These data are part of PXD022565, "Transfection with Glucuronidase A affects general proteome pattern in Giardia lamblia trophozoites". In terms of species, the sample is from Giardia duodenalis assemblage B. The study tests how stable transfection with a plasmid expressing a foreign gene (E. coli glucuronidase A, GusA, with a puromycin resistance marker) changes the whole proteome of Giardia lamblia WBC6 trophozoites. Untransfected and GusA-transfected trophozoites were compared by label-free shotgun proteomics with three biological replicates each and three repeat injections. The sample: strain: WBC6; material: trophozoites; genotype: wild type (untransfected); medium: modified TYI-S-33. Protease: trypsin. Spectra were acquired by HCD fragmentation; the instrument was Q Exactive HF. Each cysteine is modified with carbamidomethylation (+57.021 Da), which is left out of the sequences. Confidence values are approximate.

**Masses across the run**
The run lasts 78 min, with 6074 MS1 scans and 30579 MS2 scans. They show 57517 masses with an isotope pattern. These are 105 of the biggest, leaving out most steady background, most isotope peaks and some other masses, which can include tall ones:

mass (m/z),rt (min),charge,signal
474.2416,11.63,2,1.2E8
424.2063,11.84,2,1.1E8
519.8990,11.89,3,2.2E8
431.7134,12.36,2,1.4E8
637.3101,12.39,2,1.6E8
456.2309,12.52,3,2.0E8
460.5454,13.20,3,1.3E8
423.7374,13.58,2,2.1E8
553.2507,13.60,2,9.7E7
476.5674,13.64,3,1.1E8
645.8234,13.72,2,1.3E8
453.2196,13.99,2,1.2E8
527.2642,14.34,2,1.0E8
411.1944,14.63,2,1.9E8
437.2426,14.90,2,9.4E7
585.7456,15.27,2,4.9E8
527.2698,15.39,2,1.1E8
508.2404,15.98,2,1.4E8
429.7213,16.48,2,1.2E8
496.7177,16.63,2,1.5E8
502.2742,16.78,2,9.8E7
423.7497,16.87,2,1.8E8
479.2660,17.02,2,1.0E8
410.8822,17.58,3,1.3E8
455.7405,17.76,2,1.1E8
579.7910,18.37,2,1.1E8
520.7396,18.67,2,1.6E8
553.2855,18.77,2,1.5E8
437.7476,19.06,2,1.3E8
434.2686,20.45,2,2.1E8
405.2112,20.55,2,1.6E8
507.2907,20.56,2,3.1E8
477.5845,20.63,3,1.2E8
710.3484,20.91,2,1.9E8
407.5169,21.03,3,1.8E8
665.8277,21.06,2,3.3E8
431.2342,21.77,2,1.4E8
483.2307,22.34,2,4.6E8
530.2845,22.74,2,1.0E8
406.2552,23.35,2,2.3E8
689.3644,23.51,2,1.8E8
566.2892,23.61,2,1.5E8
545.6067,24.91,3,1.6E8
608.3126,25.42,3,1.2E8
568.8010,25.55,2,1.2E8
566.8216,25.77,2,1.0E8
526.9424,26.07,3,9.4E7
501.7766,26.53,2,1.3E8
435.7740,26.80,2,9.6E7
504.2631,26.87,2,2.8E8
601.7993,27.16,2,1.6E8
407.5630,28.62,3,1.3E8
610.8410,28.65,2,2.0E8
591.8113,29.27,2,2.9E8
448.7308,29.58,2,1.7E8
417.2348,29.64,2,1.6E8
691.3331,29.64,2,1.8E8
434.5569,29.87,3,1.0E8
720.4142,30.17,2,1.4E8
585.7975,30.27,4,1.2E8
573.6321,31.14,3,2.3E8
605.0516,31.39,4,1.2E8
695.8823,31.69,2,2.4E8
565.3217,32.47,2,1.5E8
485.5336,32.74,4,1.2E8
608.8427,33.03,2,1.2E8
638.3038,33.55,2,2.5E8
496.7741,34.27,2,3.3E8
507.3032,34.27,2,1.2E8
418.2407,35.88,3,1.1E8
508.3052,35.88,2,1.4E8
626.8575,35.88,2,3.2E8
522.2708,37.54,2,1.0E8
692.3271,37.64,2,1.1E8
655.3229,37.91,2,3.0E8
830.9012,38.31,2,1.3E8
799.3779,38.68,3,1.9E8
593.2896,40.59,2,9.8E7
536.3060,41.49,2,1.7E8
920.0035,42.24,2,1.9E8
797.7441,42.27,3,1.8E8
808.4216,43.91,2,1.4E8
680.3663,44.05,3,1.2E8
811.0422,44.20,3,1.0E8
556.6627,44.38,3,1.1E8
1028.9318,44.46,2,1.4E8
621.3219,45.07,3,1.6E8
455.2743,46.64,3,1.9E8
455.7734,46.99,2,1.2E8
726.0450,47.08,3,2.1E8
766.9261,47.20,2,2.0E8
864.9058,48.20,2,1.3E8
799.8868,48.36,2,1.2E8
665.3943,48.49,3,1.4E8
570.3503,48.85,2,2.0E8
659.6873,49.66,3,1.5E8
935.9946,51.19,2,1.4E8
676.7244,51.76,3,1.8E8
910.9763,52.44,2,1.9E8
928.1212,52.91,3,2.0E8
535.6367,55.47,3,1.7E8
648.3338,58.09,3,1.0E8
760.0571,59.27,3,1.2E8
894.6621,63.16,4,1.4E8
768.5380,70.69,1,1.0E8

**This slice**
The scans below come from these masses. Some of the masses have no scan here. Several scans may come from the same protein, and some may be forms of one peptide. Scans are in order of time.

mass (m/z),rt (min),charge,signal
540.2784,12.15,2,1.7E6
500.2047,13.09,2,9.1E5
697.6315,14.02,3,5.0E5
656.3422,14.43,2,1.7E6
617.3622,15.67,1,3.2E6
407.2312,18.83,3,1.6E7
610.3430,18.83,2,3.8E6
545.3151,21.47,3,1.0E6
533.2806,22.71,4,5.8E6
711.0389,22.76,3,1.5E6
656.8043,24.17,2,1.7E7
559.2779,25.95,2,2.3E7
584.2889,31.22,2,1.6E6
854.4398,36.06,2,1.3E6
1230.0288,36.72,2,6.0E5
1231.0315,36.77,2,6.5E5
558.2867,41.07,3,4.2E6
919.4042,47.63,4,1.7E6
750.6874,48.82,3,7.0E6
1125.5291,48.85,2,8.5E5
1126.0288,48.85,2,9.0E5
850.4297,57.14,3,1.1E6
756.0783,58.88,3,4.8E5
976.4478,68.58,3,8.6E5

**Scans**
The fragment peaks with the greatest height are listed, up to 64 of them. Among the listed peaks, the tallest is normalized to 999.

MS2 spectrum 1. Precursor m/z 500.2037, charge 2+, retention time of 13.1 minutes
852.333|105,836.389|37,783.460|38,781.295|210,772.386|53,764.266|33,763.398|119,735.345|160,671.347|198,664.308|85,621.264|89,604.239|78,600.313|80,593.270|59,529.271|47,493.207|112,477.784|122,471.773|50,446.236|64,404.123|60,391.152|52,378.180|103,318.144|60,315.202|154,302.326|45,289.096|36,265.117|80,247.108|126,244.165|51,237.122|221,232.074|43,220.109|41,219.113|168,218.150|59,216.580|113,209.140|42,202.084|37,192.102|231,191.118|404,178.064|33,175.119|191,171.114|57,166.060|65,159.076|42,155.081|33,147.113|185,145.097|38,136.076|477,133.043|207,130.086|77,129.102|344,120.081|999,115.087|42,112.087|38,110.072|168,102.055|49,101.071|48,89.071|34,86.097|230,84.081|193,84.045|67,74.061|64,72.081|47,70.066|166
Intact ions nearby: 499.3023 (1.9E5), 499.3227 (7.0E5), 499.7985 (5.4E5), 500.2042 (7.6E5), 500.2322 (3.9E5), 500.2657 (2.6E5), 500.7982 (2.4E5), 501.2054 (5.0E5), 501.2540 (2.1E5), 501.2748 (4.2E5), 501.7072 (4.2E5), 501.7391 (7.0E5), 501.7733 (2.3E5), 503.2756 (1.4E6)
Best candidate: FACQDCAK
Match probability: 0.99
Fragment annotation:
84.045  Imm-Q-NH3
84.081  Imm-K-NH3
101.071  Imm-Q
120.081  Imm-F
129.102  y1-H2O
130.086  y1-NH3
133.043  Imm-C(cam)
147.113  y1
191.118  a2
218.150  y2
219.113  b2
247.108  y4²⁺
378.180  y3
391.152  y6²⁺
404.123  internal CQD
493.207  y4
604.239  y5-NH3
621.264  y5
764.266  y6-NH3
781.295  y6
852.333  y7
Probably co-isolated: YTAAM(+15.99)EAAR (2+), giving y1 175.119, b2 265.117, y4 446.236, y5 593.270, y6 664.308, y7 735.345, y8 836.389

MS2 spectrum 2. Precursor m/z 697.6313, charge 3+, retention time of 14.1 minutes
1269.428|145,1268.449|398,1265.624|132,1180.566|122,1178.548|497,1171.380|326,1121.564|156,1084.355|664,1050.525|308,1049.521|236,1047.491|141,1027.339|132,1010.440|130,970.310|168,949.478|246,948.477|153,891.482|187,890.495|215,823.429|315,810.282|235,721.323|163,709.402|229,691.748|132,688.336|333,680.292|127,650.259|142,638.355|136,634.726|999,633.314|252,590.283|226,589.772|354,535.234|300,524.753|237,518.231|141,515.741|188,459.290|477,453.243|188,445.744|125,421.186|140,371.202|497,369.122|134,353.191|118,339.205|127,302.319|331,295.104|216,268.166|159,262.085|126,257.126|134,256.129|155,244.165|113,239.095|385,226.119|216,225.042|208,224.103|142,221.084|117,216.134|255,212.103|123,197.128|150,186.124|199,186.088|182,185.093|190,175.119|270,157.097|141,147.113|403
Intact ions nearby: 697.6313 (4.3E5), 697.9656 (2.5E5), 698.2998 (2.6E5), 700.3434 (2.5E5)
Best candidate: GNKAPVAANPSGGCCDNGGCK
Match probability: 0.99
Fragment annotation:
147.113  y1
226.119  b5-NH3²⁺
257.126  internal AAN
268.166  internal APV
339.205  internal APVA
353.191  b4-H2O
371.202  b4
421.186  y4
453.243  internal PVAAN
535.234  y5
634.726  y12²⁺
638.355  b7
650.259  y6
691.748  y13²⁺
709.402  b8
721.323  b15²⁺
810.282  y7
823.429  b9
970.310  y8
1027.339  y9
1084.355  y10
1121.564  b13
1171.380  y11
1268.449  y12

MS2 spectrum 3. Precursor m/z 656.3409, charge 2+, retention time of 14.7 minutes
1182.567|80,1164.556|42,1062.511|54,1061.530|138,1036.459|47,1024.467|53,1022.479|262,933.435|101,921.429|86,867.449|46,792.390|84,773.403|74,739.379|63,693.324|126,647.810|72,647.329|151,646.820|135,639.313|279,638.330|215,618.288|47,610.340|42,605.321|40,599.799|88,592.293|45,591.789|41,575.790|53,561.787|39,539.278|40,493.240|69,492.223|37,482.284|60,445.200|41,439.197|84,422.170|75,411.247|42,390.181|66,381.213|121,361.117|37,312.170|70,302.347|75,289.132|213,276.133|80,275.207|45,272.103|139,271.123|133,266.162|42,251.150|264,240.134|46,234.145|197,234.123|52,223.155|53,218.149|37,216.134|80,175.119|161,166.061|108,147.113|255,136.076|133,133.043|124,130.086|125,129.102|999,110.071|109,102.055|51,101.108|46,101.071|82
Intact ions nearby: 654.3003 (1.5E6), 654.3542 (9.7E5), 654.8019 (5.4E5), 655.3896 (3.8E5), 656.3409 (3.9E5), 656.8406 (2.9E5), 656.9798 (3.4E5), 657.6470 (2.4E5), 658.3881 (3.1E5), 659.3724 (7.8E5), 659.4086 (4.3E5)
Best candidate: IHKCPDDVISK
Match probability: 0.99
Fragment annotation:
101.108  Imm-K
110.071  Imm-H
129.102  y1-H2O
130.086  y1-NH3
133.043  Imm-C(cam)
147.113  y1
216.134  y2-H2O
223.155  a2
234.145  y2
251.150  b2
539.278  b4
599.799  y10²⁺
647.329  parent-H2O²⁺
773.403  y7
933.435  y8
1061.530  y9
Probably co-isolated: CKTEVAECVSK (2+), giving b2 289.132, b3 390.181, y4 493.240, b5 618.288, y6 693.324, y7 792.390, y8 921.429, y9 1022.479

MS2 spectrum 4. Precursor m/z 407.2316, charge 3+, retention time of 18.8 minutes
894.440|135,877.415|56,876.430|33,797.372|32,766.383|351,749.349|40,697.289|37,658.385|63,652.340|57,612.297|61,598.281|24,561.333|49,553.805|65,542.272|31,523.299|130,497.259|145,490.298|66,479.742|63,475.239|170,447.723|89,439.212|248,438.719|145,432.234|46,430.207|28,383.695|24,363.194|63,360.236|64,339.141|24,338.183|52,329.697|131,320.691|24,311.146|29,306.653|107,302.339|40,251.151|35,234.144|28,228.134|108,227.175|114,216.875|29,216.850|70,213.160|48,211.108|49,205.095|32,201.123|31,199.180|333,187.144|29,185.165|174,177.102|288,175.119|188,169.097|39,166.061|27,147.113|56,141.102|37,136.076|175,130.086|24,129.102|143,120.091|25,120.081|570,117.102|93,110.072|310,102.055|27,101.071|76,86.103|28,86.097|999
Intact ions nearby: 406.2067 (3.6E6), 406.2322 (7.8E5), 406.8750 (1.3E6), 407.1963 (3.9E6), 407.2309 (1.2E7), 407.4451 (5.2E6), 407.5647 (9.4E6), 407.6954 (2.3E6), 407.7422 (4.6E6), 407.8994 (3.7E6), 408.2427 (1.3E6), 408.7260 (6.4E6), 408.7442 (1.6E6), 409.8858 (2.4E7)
Best candidate: ILVQNEYGKR
Match probability: 0.99
Fragment annotation:
86.097  Imm-L/I
101.071  Imm-Q
102.055  Imm-E
136.076  Imm-Y
175.119  y1
185.165  internal LV-CO
199.180  a2
213.160  internal LV
227.175  b2
228.134  internal VQ
360.236  y3
383.695  y6²⁺
438.719  y7-H2O²⁺
439.212  y7-NH3²⁺
447.723  y7²⁺
497.259  y8²⁺
523.299  y4
553.805  y9²⁺
652.340  y5
766.383  y6
876.430  y7-H2O
877.415  y7-NH3
894.440  y7

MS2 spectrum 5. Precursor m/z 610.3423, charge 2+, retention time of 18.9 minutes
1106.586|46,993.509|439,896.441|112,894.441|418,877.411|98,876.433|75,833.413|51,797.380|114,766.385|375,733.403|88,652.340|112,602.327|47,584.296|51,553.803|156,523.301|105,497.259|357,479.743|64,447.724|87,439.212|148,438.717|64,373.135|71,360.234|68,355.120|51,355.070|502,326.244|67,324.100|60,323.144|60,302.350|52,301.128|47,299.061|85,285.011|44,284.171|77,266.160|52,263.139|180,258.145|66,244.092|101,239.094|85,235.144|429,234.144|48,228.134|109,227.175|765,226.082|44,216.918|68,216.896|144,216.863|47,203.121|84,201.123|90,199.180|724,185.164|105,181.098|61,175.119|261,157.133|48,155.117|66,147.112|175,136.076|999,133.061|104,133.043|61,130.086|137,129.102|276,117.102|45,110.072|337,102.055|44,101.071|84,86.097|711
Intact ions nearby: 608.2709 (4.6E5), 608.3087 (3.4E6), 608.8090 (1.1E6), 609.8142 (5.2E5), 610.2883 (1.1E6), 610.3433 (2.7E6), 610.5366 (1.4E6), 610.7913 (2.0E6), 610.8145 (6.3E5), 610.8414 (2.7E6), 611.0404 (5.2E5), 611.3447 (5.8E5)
The same neutral mass as scan 4, in a different charge state and at about the same time. Recurring here: that scan's y3, y4, y5, y6, y7, y7²⁺, y8²⁺ and y9²⁺.
Best candidate: ILVQNEYGKR
Match probability: 0.99
Fragment annotation:
86.097  Imm-L/I
101.071  Imm-Q
102.055  Imm-E
136.076  Imm-Y
175.119  y1
199.180  a2
226.082  internal NE-H2O
227.175  b2
228.134  internal VQ
244.092  internal NE
326.244  b3
360.234  y3
438.717  y7-H2O²⁺
439.212  y7-NH3²⁺
447.724  y7²⁺
497.259  y8²⁺
523.301  y4
553.803  y9²⁺
652.340  y5
766.385  y6
876.433  y7-H2O
877.411  y7-NH3
894.441  y7
993.509  y8
1106.586  y9

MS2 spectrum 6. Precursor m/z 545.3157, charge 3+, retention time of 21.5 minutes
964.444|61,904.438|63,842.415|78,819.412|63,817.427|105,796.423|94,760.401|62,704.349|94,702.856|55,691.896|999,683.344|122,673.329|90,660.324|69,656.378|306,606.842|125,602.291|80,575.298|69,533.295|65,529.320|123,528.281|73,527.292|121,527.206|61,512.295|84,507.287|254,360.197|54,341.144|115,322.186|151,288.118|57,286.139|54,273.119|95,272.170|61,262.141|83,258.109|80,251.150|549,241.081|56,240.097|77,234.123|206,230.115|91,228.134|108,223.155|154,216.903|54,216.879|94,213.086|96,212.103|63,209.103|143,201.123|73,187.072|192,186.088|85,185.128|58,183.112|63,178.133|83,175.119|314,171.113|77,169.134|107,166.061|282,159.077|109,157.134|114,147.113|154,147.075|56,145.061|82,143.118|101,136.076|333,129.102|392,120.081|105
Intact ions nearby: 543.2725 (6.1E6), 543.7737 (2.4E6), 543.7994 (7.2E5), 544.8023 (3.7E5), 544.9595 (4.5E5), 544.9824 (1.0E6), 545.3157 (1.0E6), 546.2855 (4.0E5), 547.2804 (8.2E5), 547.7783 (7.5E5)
Best candidate: LHAVNATVQAVPTRR via the M+1 peak
Match probability: 0.90
Fragment annotation:
175.119  y1
223.155  a2
251.150  b2
322.186  b3
507.287  y14³⁺
512.295  y4-NH3
529.320  y4
606.842  y11²⁺
656.378  y12²⁺
691.896  y13²⁺

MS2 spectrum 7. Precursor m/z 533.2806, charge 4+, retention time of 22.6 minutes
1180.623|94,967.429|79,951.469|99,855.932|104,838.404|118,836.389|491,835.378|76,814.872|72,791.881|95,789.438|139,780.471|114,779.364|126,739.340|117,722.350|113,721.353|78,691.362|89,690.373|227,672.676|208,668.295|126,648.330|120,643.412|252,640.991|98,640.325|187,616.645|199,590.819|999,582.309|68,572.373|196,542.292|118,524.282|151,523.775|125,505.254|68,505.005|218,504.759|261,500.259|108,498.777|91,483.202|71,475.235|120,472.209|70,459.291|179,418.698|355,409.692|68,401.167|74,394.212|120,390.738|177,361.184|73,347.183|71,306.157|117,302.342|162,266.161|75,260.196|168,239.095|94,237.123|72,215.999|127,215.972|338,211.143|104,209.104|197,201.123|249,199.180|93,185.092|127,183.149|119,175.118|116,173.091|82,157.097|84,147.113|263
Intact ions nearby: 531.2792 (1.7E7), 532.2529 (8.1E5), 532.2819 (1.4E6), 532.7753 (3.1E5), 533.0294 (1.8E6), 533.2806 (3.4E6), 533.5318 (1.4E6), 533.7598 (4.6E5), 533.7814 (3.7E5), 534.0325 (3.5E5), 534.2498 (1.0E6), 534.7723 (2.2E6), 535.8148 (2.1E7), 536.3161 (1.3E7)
Best candidate: LPAHKDTADPSSEHALAQLK via the M+1 peak
Match probability: 0.99
Fragment annotation:
147.113  y1
157.097  internal PS-CO
173.091  internal TA
183.149  a2
185.092  internal PS
209.104  internal AH
211.143  b2
260.196  y2
266.161  internal HK
306.157  internal PAH
390.738  y7²⁺
394.212  y11³⁺
401.167  internal PSSE
459.291  y4
475.235  b9²⁺
498.777  y9²⁺
504.759  y19⁴⁺
542.292  y10²⁺
572.373  y5
582.309  y11-NH3²⁺
590.819  y11²⁺
616.645  y17³⁺
640.325  y18³⁺
643.412  y6
648.330  y12²⁺
672.676  y19³⁺
779.364  b15²⁺
780.471  y7
791.881  y15²⁺
855.932  y16²⁺
951.469  y18-NH3²⁺
1180.623  y11

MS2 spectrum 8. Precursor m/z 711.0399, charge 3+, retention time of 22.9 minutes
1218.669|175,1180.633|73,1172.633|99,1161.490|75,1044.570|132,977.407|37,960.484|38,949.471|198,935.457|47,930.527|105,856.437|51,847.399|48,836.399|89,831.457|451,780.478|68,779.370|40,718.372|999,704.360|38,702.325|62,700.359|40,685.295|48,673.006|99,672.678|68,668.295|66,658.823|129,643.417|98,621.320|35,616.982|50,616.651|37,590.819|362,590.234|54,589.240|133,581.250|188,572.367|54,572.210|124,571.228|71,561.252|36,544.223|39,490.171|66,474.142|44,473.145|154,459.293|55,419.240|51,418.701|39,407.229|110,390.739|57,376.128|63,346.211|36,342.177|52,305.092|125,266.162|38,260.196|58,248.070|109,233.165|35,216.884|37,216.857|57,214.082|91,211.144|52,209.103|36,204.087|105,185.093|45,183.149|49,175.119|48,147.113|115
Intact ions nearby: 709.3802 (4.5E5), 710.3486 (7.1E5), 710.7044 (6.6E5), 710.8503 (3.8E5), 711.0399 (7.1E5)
Best candidate: LPAHKDTADPSSEHALAQLK via the M+2 peak
Match probability: 0.90
Fragment annotation:
147.113  y1
183.149  a2
211.144  b2
260.196  y2
390.739  y7²⁺
419.240  b4
459.293  y4
590.819  y11²⁺
616.651  y17³⁺
616.982  y17³⁺ 13C
643.417  y6
672.678  y19³⁺
704.360  parent-H2O³⁺
779.370  b15²⁺
780.478  y7
935.457  b18²⁺
949.471  b9
1180.633  y11

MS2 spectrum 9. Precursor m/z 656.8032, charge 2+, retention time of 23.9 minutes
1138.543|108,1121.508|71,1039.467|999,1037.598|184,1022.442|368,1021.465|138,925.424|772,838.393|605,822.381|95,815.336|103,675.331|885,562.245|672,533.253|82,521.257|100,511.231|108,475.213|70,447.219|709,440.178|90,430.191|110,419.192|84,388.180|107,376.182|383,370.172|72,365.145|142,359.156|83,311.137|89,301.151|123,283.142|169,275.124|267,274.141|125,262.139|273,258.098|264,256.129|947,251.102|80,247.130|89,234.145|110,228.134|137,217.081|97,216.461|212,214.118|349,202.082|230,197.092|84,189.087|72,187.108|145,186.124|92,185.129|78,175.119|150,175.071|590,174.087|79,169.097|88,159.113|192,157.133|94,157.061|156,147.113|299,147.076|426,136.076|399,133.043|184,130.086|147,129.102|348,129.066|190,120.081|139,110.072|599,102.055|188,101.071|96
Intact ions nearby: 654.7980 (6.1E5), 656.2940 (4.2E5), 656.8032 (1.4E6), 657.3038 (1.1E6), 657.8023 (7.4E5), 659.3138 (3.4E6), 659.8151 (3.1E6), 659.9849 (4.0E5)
Best candidate: SSVNSYLDANDK
Match probability: 0.99
Fragment annotation:
129.102  y1-H2O
130.086  y1-NH3
136.076  Imm-Y
147.076  a2
147.113  y1
157.061  b2-H2O
159.113  internal SV-CO
169.097  internal SV-H2O
174.087  internal NS-CO
175.071  b2
186.124  internal VN-CO
187.108  internal SV
202.082  internal NS
214.118  internal VN
251.102  internal SY
256.129  b3-H2O
262.139  y2
274.141  b3
283.142  internal SVN-H2O
301.151  internal SVN
359.156  y3-NH3
365.145  internal NSY
370.172  b4-H2O
376.182  y3
388.180  b4
430.191  y4-NH3
447.219  y4
475.213  b5
511.231  y9-H2O²⁺
562.245  y5
675.331  y6
838.393  y7
925.424  y8
1021.465  y9-H2O
1022.442  y9-NH3
1039.467  y9
1121.508  y10-NH3
1138.543  y10

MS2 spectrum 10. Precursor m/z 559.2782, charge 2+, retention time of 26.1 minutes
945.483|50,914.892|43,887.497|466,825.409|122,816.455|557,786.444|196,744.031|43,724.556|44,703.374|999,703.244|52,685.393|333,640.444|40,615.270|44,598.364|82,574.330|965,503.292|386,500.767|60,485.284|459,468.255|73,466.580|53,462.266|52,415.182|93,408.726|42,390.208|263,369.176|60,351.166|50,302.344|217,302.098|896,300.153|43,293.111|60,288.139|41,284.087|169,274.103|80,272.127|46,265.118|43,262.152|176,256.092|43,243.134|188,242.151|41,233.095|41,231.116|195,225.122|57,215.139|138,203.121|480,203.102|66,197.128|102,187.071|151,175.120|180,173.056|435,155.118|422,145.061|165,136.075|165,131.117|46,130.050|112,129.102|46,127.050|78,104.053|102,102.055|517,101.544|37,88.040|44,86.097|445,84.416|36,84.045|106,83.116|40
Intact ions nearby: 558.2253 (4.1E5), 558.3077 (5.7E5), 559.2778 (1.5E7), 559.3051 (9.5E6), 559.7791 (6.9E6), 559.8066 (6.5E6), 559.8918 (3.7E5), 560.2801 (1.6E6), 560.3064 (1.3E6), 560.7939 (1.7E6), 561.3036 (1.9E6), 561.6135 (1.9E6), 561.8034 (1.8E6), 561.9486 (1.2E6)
Best candidate: DGELEALQSR
Match probability: 0.99
Fragment annotation:
84.045  Imm-E-H2O
86.097  Imm-L/I
88.040  a1
102.055  Imm-E
145.061  a2
173.056  b2
175.120  y1
187.071  internal GE
215.139  internal EL-CO
225.122  internal EL-H2O
242.151  internal LQ
243.134  internal EL
262.152  y2
274.103  a3
284.087  b3-H2O
300.153  internal GEL
302.098  b3
390.208  y3
408.726  y7²⁺
415.182  b4
485.284  y4-H2O
503.292  y4
574.330  y5
615.270  b6
703.374  y6
816.455  y7

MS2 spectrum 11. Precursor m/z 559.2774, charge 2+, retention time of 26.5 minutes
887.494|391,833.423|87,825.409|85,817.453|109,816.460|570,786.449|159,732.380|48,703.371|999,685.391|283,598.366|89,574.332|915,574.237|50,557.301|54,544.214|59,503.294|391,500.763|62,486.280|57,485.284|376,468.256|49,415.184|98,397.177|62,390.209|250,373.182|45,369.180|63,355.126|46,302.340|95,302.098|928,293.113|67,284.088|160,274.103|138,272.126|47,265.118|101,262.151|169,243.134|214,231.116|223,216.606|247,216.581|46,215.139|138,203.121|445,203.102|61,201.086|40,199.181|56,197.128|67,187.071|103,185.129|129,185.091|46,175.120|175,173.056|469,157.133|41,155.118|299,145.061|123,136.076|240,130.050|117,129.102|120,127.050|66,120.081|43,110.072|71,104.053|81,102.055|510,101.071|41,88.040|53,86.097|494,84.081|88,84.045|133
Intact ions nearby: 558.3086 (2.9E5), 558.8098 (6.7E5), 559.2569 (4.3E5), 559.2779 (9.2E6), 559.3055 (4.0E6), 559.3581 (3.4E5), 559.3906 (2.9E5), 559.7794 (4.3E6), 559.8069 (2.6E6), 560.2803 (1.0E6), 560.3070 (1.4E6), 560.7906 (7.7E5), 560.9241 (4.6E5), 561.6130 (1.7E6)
The same precursor as scan 10 and at about the same time. Recurring here: that scan's b4, y1, y2, y3, y4, y5, y6 and y7.
Best candidate: DGELEALQSR
Match probability: 0.99
Fragment annotation:
84.045  Imm-E-H2O
86.097  Imm-L/I
88.040  a1
101.071  Imm-Q
102.055  Imm-E
145.061  a2
157.133  internal AL-CO
173.056  b2
175.120  y1
185.129  internal AL
187.071  internal GE
201.086  internal EA
215.139  internal EL-CO
243.134  internal EL
262.151  y2
274.103  a3
284.088  b3-H2O
302.098  b3
373.182  y3-NH3
390.209  y3
397.177  b4-H2O
415.184  b4
485.284  y4-H2O
503.294  y4
557.301  y5-NH3
574.332  y5
703.371  y6
816.460  y7

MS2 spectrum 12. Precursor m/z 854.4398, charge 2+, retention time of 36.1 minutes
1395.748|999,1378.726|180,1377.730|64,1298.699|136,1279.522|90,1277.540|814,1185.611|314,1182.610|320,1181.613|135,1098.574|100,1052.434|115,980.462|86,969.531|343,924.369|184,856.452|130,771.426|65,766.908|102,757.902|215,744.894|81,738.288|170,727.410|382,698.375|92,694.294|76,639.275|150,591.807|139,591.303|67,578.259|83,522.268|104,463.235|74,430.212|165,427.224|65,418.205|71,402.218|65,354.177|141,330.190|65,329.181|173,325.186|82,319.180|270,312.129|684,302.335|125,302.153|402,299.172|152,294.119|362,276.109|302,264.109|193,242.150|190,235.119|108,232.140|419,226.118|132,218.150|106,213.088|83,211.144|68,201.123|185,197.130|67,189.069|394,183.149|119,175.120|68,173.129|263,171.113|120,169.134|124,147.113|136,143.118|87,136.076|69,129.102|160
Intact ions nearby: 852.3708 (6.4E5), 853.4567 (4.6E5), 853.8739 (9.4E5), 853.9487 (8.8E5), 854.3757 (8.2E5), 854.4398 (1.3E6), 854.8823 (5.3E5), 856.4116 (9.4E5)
Best candidate: SSHPISELEPLVADGR via the M+1 peak
Match probability: 0.99
Fragment annotation:
143.118  internal VA-CO
171.113  internal VA
173.129  internal IS-CO
175.120  y1
183.149  internal PI-CO
201.123  internal IS
211.144  internal PI
232.140  y2
235.119  internal HP
294.119  b3-H2O
312.129  b3
418.205  y4
522.268  b5
698.375  y13²⁺
727.410  y7
757.902  y14-H2O²⁺
766.908  y14²⁺
856.452  y8
969.531  y9
980.462  b9
1098.574  y10
1185.611  y11
1298.699  y12
1377.730  y13-H2O
1378.726  y13-NH3
1395.748  y13

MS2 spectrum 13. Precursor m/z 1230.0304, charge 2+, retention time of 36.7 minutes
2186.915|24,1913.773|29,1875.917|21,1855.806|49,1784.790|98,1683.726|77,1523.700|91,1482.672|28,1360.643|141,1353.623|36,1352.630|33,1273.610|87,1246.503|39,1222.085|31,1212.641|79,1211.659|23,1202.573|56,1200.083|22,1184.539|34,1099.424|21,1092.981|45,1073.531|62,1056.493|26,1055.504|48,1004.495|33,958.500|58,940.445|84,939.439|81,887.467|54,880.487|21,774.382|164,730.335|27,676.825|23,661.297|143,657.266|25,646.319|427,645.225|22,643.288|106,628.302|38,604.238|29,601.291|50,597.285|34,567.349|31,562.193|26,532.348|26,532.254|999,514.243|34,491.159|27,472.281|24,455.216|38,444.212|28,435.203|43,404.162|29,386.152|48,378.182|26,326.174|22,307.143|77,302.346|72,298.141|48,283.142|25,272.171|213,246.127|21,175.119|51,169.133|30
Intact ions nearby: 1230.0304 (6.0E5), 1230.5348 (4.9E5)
Best candidate: ISENCATCYSAEDAILEPGACK
Match probability: 0.99
Fragment annotation:
307.143  y2
378.182  y3
386.152  internal PGAC
435.203  y4
444.212  b4
491.159  internal SENC
532.254  y5
604.238  b5
628.302  y12-H2O²⁺
643.288  y6-H2O
657.266  b6-H2O
661.297  y6
774.382  y7
887.467  y8
958.500  y9
1055.504  y10-H2O
1056.493  y10-NH3
1073.531  y10
1099.424  b9
1202.573  y11
1273.610  y12
1360.643  y13
1523.700  y14
1683.726  y15
1784.790  y16
1855.806  y17

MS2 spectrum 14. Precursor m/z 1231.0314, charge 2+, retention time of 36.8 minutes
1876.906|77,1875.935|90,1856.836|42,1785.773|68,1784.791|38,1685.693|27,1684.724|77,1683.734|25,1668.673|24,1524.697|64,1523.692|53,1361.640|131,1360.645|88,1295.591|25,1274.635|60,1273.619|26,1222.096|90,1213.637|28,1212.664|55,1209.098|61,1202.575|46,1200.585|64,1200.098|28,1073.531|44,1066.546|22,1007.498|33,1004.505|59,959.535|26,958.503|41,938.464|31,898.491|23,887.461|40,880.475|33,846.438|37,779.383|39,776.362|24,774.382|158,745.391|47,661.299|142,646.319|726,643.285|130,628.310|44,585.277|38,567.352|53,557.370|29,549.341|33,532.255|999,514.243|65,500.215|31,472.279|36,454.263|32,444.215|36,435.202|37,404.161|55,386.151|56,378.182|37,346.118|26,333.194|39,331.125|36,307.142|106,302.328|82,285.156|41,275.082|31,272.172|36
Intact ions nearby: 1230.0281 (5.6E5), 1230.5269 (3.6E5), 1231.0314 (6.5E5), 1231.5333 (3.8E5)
Best candidate: ISENCATCYSAEDAILEPGACK via the M+2 peak
Match probability: 0.99
Fragment annotation:
275.082  internal NC
307.142  y2
331.125  internal SEN
346.118  internal NCA
378.182  y3
386.151  internal PGAC
435.202  y4
444.215  b4
532.255  y5
628.310  y12-H2O²⁺
643.285  y6-H2O
661.299  y6
774.382  y7
887.461  y8
958.503  y9
1073.531  y10
1202.575  y11
1273.619  y12
1360.645  y13
1361.640  y13 13C
1523.692  y14
1524.697  y14 13C
1683.734  y15
1684.724  y15 13C
1685.693  b15
1784.791  y16

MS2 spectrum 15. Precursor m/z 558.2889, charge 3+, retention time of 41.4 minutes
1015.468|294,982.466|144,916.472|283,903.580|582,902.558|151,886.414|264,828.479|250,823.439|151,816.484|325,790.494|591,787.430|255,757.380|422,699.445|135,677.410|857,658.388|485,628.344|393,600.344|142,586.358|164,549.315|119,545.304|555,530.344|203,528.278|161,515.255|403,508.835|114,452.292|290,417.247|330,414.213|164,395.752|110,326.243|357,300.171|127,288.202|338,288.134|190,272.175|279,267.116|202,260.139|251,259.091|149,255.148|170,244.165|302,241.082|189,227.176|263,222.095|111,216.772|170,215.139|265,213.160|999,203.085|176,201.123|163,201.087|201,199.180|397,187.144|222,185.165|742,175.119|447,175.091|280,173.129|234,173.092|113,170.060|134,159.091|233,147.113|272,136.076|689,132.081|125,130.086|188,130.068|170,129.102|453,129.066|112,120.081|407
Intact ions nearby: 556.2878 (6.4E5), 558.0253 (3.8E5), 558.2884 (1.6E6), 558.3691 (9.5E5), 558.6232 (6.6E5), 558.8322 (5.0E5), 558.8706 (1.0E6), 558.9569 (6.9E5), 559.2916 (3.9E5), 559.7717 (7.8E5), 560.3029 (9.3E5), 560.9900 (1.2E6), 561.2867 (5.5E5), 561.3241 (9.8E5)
Best candidate: ARADTLEEELQELR
Match probability: 0.99
Fragment annotation:
175.119  y1
288.202  y2
414.213  b4
417.247  y3
515.255  b5
528.278  y4-NH3
545.304  y4
600.344  a6
628.344  b6
658.388  y5
757.380  b7
787.430  y6
886.414  b8
916.472  y7
1015.468  b9

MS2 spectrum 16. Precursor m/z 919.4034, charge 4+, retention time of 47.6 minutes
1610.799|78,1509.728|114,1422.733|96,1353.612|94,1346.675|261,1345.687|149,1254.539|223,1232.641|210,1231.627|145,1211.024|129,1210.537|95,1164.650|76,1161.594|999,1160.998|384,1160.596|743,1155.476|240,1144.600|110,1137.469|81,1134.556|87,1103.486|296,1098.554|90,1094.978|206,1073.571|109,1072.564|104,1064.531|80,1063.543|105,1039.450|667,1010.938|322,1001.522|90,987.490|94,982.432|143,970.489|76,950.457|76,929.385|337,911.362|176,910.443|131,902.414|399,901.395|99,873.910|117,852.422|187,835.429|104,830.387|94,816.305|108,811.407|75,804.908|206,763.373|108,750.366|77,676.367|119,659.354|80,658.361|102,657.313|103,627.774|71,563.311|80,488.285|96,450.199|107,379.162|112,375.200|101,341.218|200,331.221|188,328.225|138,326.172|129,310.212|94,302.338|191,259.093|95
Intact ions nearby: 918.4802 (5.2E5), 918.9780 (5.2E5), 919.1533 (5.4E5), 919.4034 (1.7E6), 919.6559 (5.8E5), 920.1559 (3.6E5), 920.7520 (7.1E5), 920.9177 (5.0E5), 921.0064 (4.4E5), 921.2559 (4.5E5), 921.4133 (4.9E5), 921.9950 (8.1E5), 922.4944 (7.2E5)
Best candidate: EEYPHCIPEVVDQGGCGSCWAFSSVATFGDRR via the M+1 peak
Match probability: 0.90
Fragment annotation:
259.093  b2
326.172  internal PEV
331.221  y2
627.774  b10²⁺
750.366  y13²⁺
816.305  b6
830.387  y14²⁺
873.910  y15²⁺
902.414  y16²⁺
911.362  b7-H2O
929.385  b7
982.432  y17²⁺
1010.938  y18²⁺
1039.450  y19²⁺
1094.978  y20-NH3²⁺
1103.486  y20²⁺
1137.469  b9-H2O
1155.476  b9
1160.998  y21²⁺
1210.537  y22²⁺
1254.539  b10
1353.612  b11

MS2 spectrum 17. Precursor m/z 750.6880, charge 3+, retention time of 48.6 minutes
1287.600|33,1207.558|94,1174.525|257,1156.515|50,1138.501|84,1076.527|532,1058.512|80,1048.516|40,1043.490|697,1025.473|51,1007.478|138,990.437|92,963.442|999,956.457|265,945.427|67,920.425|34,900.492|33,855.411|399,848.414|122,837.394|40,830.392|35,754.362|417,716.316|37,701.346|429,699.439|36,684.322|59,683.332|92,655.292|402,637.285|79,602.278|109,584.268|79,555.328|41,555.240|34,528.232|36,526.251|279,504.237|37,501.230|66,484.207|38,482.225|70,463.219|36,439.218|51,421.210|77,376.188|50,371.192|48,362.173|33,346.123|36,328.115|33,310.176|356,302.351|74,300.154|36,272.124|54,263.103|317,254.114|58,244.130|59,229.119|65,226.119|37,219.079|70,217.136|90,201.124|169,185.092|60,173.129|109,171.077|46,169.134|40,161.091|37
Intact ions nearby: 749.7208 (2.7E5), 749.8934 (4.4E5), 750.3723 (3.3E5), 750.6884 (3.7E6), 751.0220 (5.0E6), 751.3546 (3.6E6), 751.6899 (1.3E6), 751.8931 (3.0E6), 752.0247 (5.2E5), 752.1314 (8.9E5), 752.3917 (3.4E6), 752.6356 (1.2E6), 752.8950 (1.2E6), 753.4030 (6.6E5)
Best candidate: KDEQTVFDIMSTTVESEYK
Match probability: 0.99
Fragment annotation:
173.129  internal TV-CO
201.124  internal TV
219.079  internal MS
226.119  b2-H2O
229.119  internal DI
244.130  b2
263.103  internal FD
310.176  y2
328.115  internal ESE-H2O
346.123  internal ESE
362.173  internal VFD
376.188  internal FDI
421.210  y3-H2O
439.218  y3
463.219  internal TVFD
482.225  b8²⁺
484.207  b4-NH3
501.230  b4
526.251  y4
584.268  b5-H2O
602.278  b5
637.285  y5-H2O
655.292  y5
683.332  b6-H2O
684.322  b6-NH3
701.346  b6
754.362  y6
837.394  y7-H2O
848.414  b7
855.411  y7
945.427  b8-H2O
956.457  y8
963.442  b8
1025.473  y9-H2O
1043.490  y9
1058.512  b9-H2O
1076.527  b9
1156.515  y10-H2O
1174.525  y10
1207.558  b10

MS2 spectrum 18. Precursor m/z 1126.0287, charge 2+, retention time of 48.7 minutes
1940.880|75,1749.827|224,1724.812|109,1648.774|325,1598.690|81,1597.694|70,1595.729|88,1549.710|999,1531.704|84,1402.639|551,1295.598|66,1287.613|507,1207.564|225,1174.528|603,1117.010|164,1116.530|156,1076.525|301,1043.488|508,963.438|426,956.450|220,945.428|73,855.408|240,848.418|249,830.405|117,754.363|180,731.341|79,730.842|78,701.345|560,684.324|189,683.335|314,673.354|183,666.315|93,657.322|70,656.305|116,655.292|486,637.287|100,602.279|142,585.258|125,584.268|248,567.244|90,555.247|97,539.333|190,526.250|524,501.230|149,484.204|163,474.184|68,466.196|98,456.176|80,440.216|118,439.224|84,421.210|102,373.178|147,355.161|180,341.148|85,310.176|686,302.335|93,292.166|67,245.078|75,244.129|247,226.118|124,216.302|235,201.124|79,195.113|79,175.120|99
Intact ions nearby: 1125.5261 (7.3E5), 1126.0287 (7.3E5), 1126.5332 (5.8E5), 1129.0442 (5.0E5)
Best candidate: KDEQTVFDIMSTTVESEYK via the M+1 peak
Match probability: 0.99
Fragment annotation:
201.124  internal TV
226.118  b2-H2O
244.129  b2
245.078  internal DE
292.166  y2-H2O
310.176  y2
355.161  b3-H2O
421.210  y3-H2O
474.184  internal DEQT
484.204  b4-NH3
501.230  b4
526.250  y4
584.268  b5-H2O
602.279  b5
637.287  y5-H2O
655.292  y5
673.354  a6
683.335  b6-H2O
684.324  b6-NH3
701.345  b6
754.363  y6
830.405  b7-H2O
848.418  b7
855.408  y7
945.428  b8-H2O
956.450  y8
963.438  b8
1043.488  y9
1076.525  b9
1116.530  parent-H2O²⁺
1117.010  parent-NH3²⁺
1174.528  y10
1207.564  b10
1287.613  y11
1402.639  y12
1531.704  y13-H2O
1549.710  y13
1648.774  y14
1724.812  b15
1749.827  y15
1940.880  b17

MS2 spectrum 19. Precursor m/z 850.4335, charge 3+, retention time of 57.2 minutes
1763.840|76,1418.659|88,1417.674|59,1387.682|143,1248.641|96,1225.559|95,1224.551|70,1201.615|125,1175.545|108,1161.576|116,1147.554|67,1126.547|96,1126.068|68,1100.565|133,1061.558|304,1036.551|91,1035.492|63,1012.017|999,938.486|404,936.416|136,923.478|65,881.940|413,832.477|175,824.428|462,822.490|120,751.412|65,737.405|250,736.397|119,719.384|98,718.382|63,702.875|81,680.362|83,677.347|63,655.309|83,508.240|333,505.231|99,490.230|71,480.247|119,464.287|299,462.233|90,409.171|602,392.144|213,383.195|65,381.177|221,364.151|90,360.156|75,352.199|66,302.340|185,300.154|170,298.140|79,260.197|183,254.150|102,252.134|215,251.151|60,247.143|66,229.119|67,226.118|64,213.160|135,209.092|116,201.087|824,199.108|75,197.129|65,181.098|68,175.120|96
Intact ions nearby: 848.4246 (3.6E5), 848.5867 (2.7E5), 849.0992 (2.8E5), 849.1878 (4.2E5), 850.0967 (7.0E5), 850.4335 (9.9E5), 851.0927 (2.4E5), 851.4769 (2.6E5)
Best candidate: EPAEVFIDGWRPDLSGVTDGFIK via the M+1 peak
Match probability: 0.99
Fragment annotation:
199.108  a2
201.087  internal AE
209.092  b2-H2O
229.119  internal EV
247.143  internal VF
260.197  y2
298.140  b3
300.154  internal AEV
409.171  b4-H2O
464.287  y4
508.240  b5-H2O
655.309  b6-H2O
680.362  y6
702.875  y13²⁺
824.428  y15²⁺
881.940  y16²⁺
923.478  y9
938.486  y17²⁺
1012.017  y18²⁺
1036.551  y10
1061.558  y19²⁺
1126.068  y20²⁺
1161.576  y21²⁺
1201.615  y22-NH3²⁺
1248.641  y12

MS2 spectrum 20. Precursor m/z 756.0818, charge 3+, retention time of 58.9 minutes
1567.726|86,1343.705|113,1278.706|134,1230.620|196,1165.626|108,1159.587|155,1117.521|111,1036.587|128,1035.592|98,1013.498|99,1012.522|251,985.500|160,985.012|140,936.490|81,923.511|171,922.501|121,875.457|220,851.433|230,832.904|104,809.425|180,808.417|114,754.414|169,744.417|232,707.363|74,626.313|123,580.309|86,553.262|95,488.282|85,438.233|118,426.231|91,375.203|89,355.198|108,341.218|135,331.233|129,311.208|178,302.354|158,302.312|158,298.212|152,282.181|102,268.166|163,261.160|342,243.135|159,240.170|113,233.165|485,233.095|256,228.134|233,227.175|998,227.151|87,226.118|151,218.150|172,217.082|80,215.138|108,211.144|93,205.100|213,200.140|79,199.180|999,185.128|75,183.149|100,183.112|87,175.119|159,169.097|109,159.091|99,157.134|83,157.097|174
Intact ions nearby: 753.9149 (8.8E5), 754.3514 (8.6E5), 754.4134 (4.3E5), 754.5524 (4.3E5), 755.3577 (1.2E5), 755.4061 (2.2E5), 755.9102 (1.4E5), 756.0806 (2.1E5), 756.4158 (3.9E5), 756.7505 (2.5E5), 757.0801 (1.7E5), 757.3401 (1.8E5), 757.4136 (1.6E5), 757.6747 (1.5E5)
Best candidate: LLAPGISAAEIAFHMGNLELAK
Match probability: 0.99
Fragment annotation:
157.134  internal LA-CO
169.097  internal AP
185.128  internal LA
199.180  a2
200.140  y2-H2O
215.138  internal EI-CO
218.150  y2
226.118  internal APG
227.175  b2
228.134  internal NL
243.135  internal EI
268.166  internal PGI
282.181  internal LAP
298.212  b3
331.233  y3
355.198  internal PGIS
426.231  internal PGISA
438.233  y8²⁺
580.309  y10²⁺
744.417  y7
851.433  y16²⁺
875.457  y8
923.511  b10
936.490  y18²⁺
985.012  y19²⁺
1012.522  y9
1036.587  b11
1159.587  y10
1230.620  y11
1343.705  y12

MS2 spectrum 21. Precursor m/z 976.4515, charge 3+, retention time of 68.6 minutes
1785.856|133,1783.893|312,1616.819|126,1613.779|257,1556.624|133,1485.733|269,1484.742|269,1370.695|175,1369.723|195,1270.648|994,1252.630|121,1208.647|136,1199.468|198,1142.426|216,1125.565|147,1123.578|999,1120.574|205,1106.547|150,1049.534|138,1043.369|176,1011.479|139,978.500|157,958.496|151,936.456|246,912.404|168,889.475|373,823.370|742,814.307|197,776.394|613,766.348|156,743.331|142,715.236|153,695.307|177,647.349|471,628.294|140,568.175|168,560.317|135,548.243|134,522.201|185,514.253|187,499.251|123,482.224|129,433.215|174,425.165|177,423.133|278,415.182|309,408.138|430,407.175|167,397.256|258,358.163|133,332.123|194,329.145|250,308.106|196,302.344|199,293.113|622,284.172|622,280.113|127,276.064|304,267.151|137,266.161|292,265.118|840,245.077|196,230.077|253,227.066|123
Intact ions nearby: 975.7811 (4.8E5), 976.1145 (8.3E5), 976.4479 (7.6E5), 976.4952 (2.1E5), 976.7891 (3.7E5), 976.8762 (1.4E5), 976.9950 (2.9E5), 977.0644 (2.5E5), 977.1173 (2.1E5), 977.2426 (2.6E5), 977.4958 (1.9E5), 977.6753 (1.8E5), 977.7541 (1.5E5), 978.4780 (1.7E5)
Best candidate: YEDCFVDNVGLEDVFFSIESYLHK via the M+2 peak
Match probability: 0.98
Fragment annotation:
227.066  internal ED-H2O
230.077  internal DN
245.077  internal ED
265.118  a2
266.161  y2-H2O
276.064  internal DC
280.113  internal CF-CO
284.172  y2
293.113  b2
308.106  internal CF
329.145  internal VDN
358.163  internal LED
397.256  y3
407.175  internal CFV
408.138  b3
415.182  internal GLED
423.133  internal DCF
522.201  internal DCFV
560.317  y4
568.175  b4
647.349  y5
715.236  b5
776.394  y6
814.307  b6
889.475  y7
958.496  y8-H2O
1043.369  b8
1106.547  y9-NH3
1123.578  y9
1199.468  b10
1252.630  y10-H2O
1270.648  y10
1369.723  y11
1484.742  y12
1485.733  y12 13C
1556.624  b13
1613.779  y13
1783.893  y15

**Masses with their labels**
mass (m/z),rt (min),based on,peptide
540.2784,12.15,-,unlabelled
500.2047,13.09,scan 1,FACQDCAK
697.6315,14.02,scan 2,GNKAPVAANPSGGCCDNGGCK
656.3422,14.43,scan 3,IHKCPDDVISK
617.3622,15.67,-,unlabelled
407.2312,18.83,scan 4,ILVQNEYGKR
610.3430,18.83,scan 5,ILVQNEYGKR
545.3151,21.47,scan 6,LHAVNATVQAVPTRR via the M+1 peak
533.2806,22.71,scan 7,LPAHKDTADPSSEHALAQLK via the M+1 peak
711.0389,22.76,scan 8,LPAHKDTADPSSEHALAQLK via the M+2 peak
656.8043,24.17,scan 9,SSVNSYLDANDK
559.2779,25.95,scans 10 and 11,DGELEALQSR
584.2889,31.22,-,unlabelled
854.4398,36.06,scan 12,SSHPISELEPLVADGR via the M+1 peak
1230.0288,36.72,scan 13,ISENCATCYSAEDAILEPGACK
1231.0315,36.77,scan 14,ISENCATCYSAEDAILEPGACK via the M+2 peak
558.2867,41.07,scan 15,ARADTLEEELQELR
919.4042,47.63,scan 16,EEYPHCIPEVVDQGGCGSCWAFSSVATFGDRR via the M+1 peak
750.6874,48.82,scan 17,KDEQTVFDIMSTTVESEYK
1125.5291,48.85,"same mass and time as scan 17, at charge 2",KDEQTVFDIMSTTVESEYK
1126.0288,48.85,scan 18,KDEQTVFDIMSTTVESEYK via the M+1 peak
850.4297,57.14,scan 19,EPAEVFIDGWRPDLSGVTDGFIK via the M+1 peak
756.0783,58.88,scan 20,LLAPGISAAEIAFHMGNLELAK
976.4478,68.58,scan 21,YEDCFVDNVGLEDVFFSIESYLHK via the M+2 peak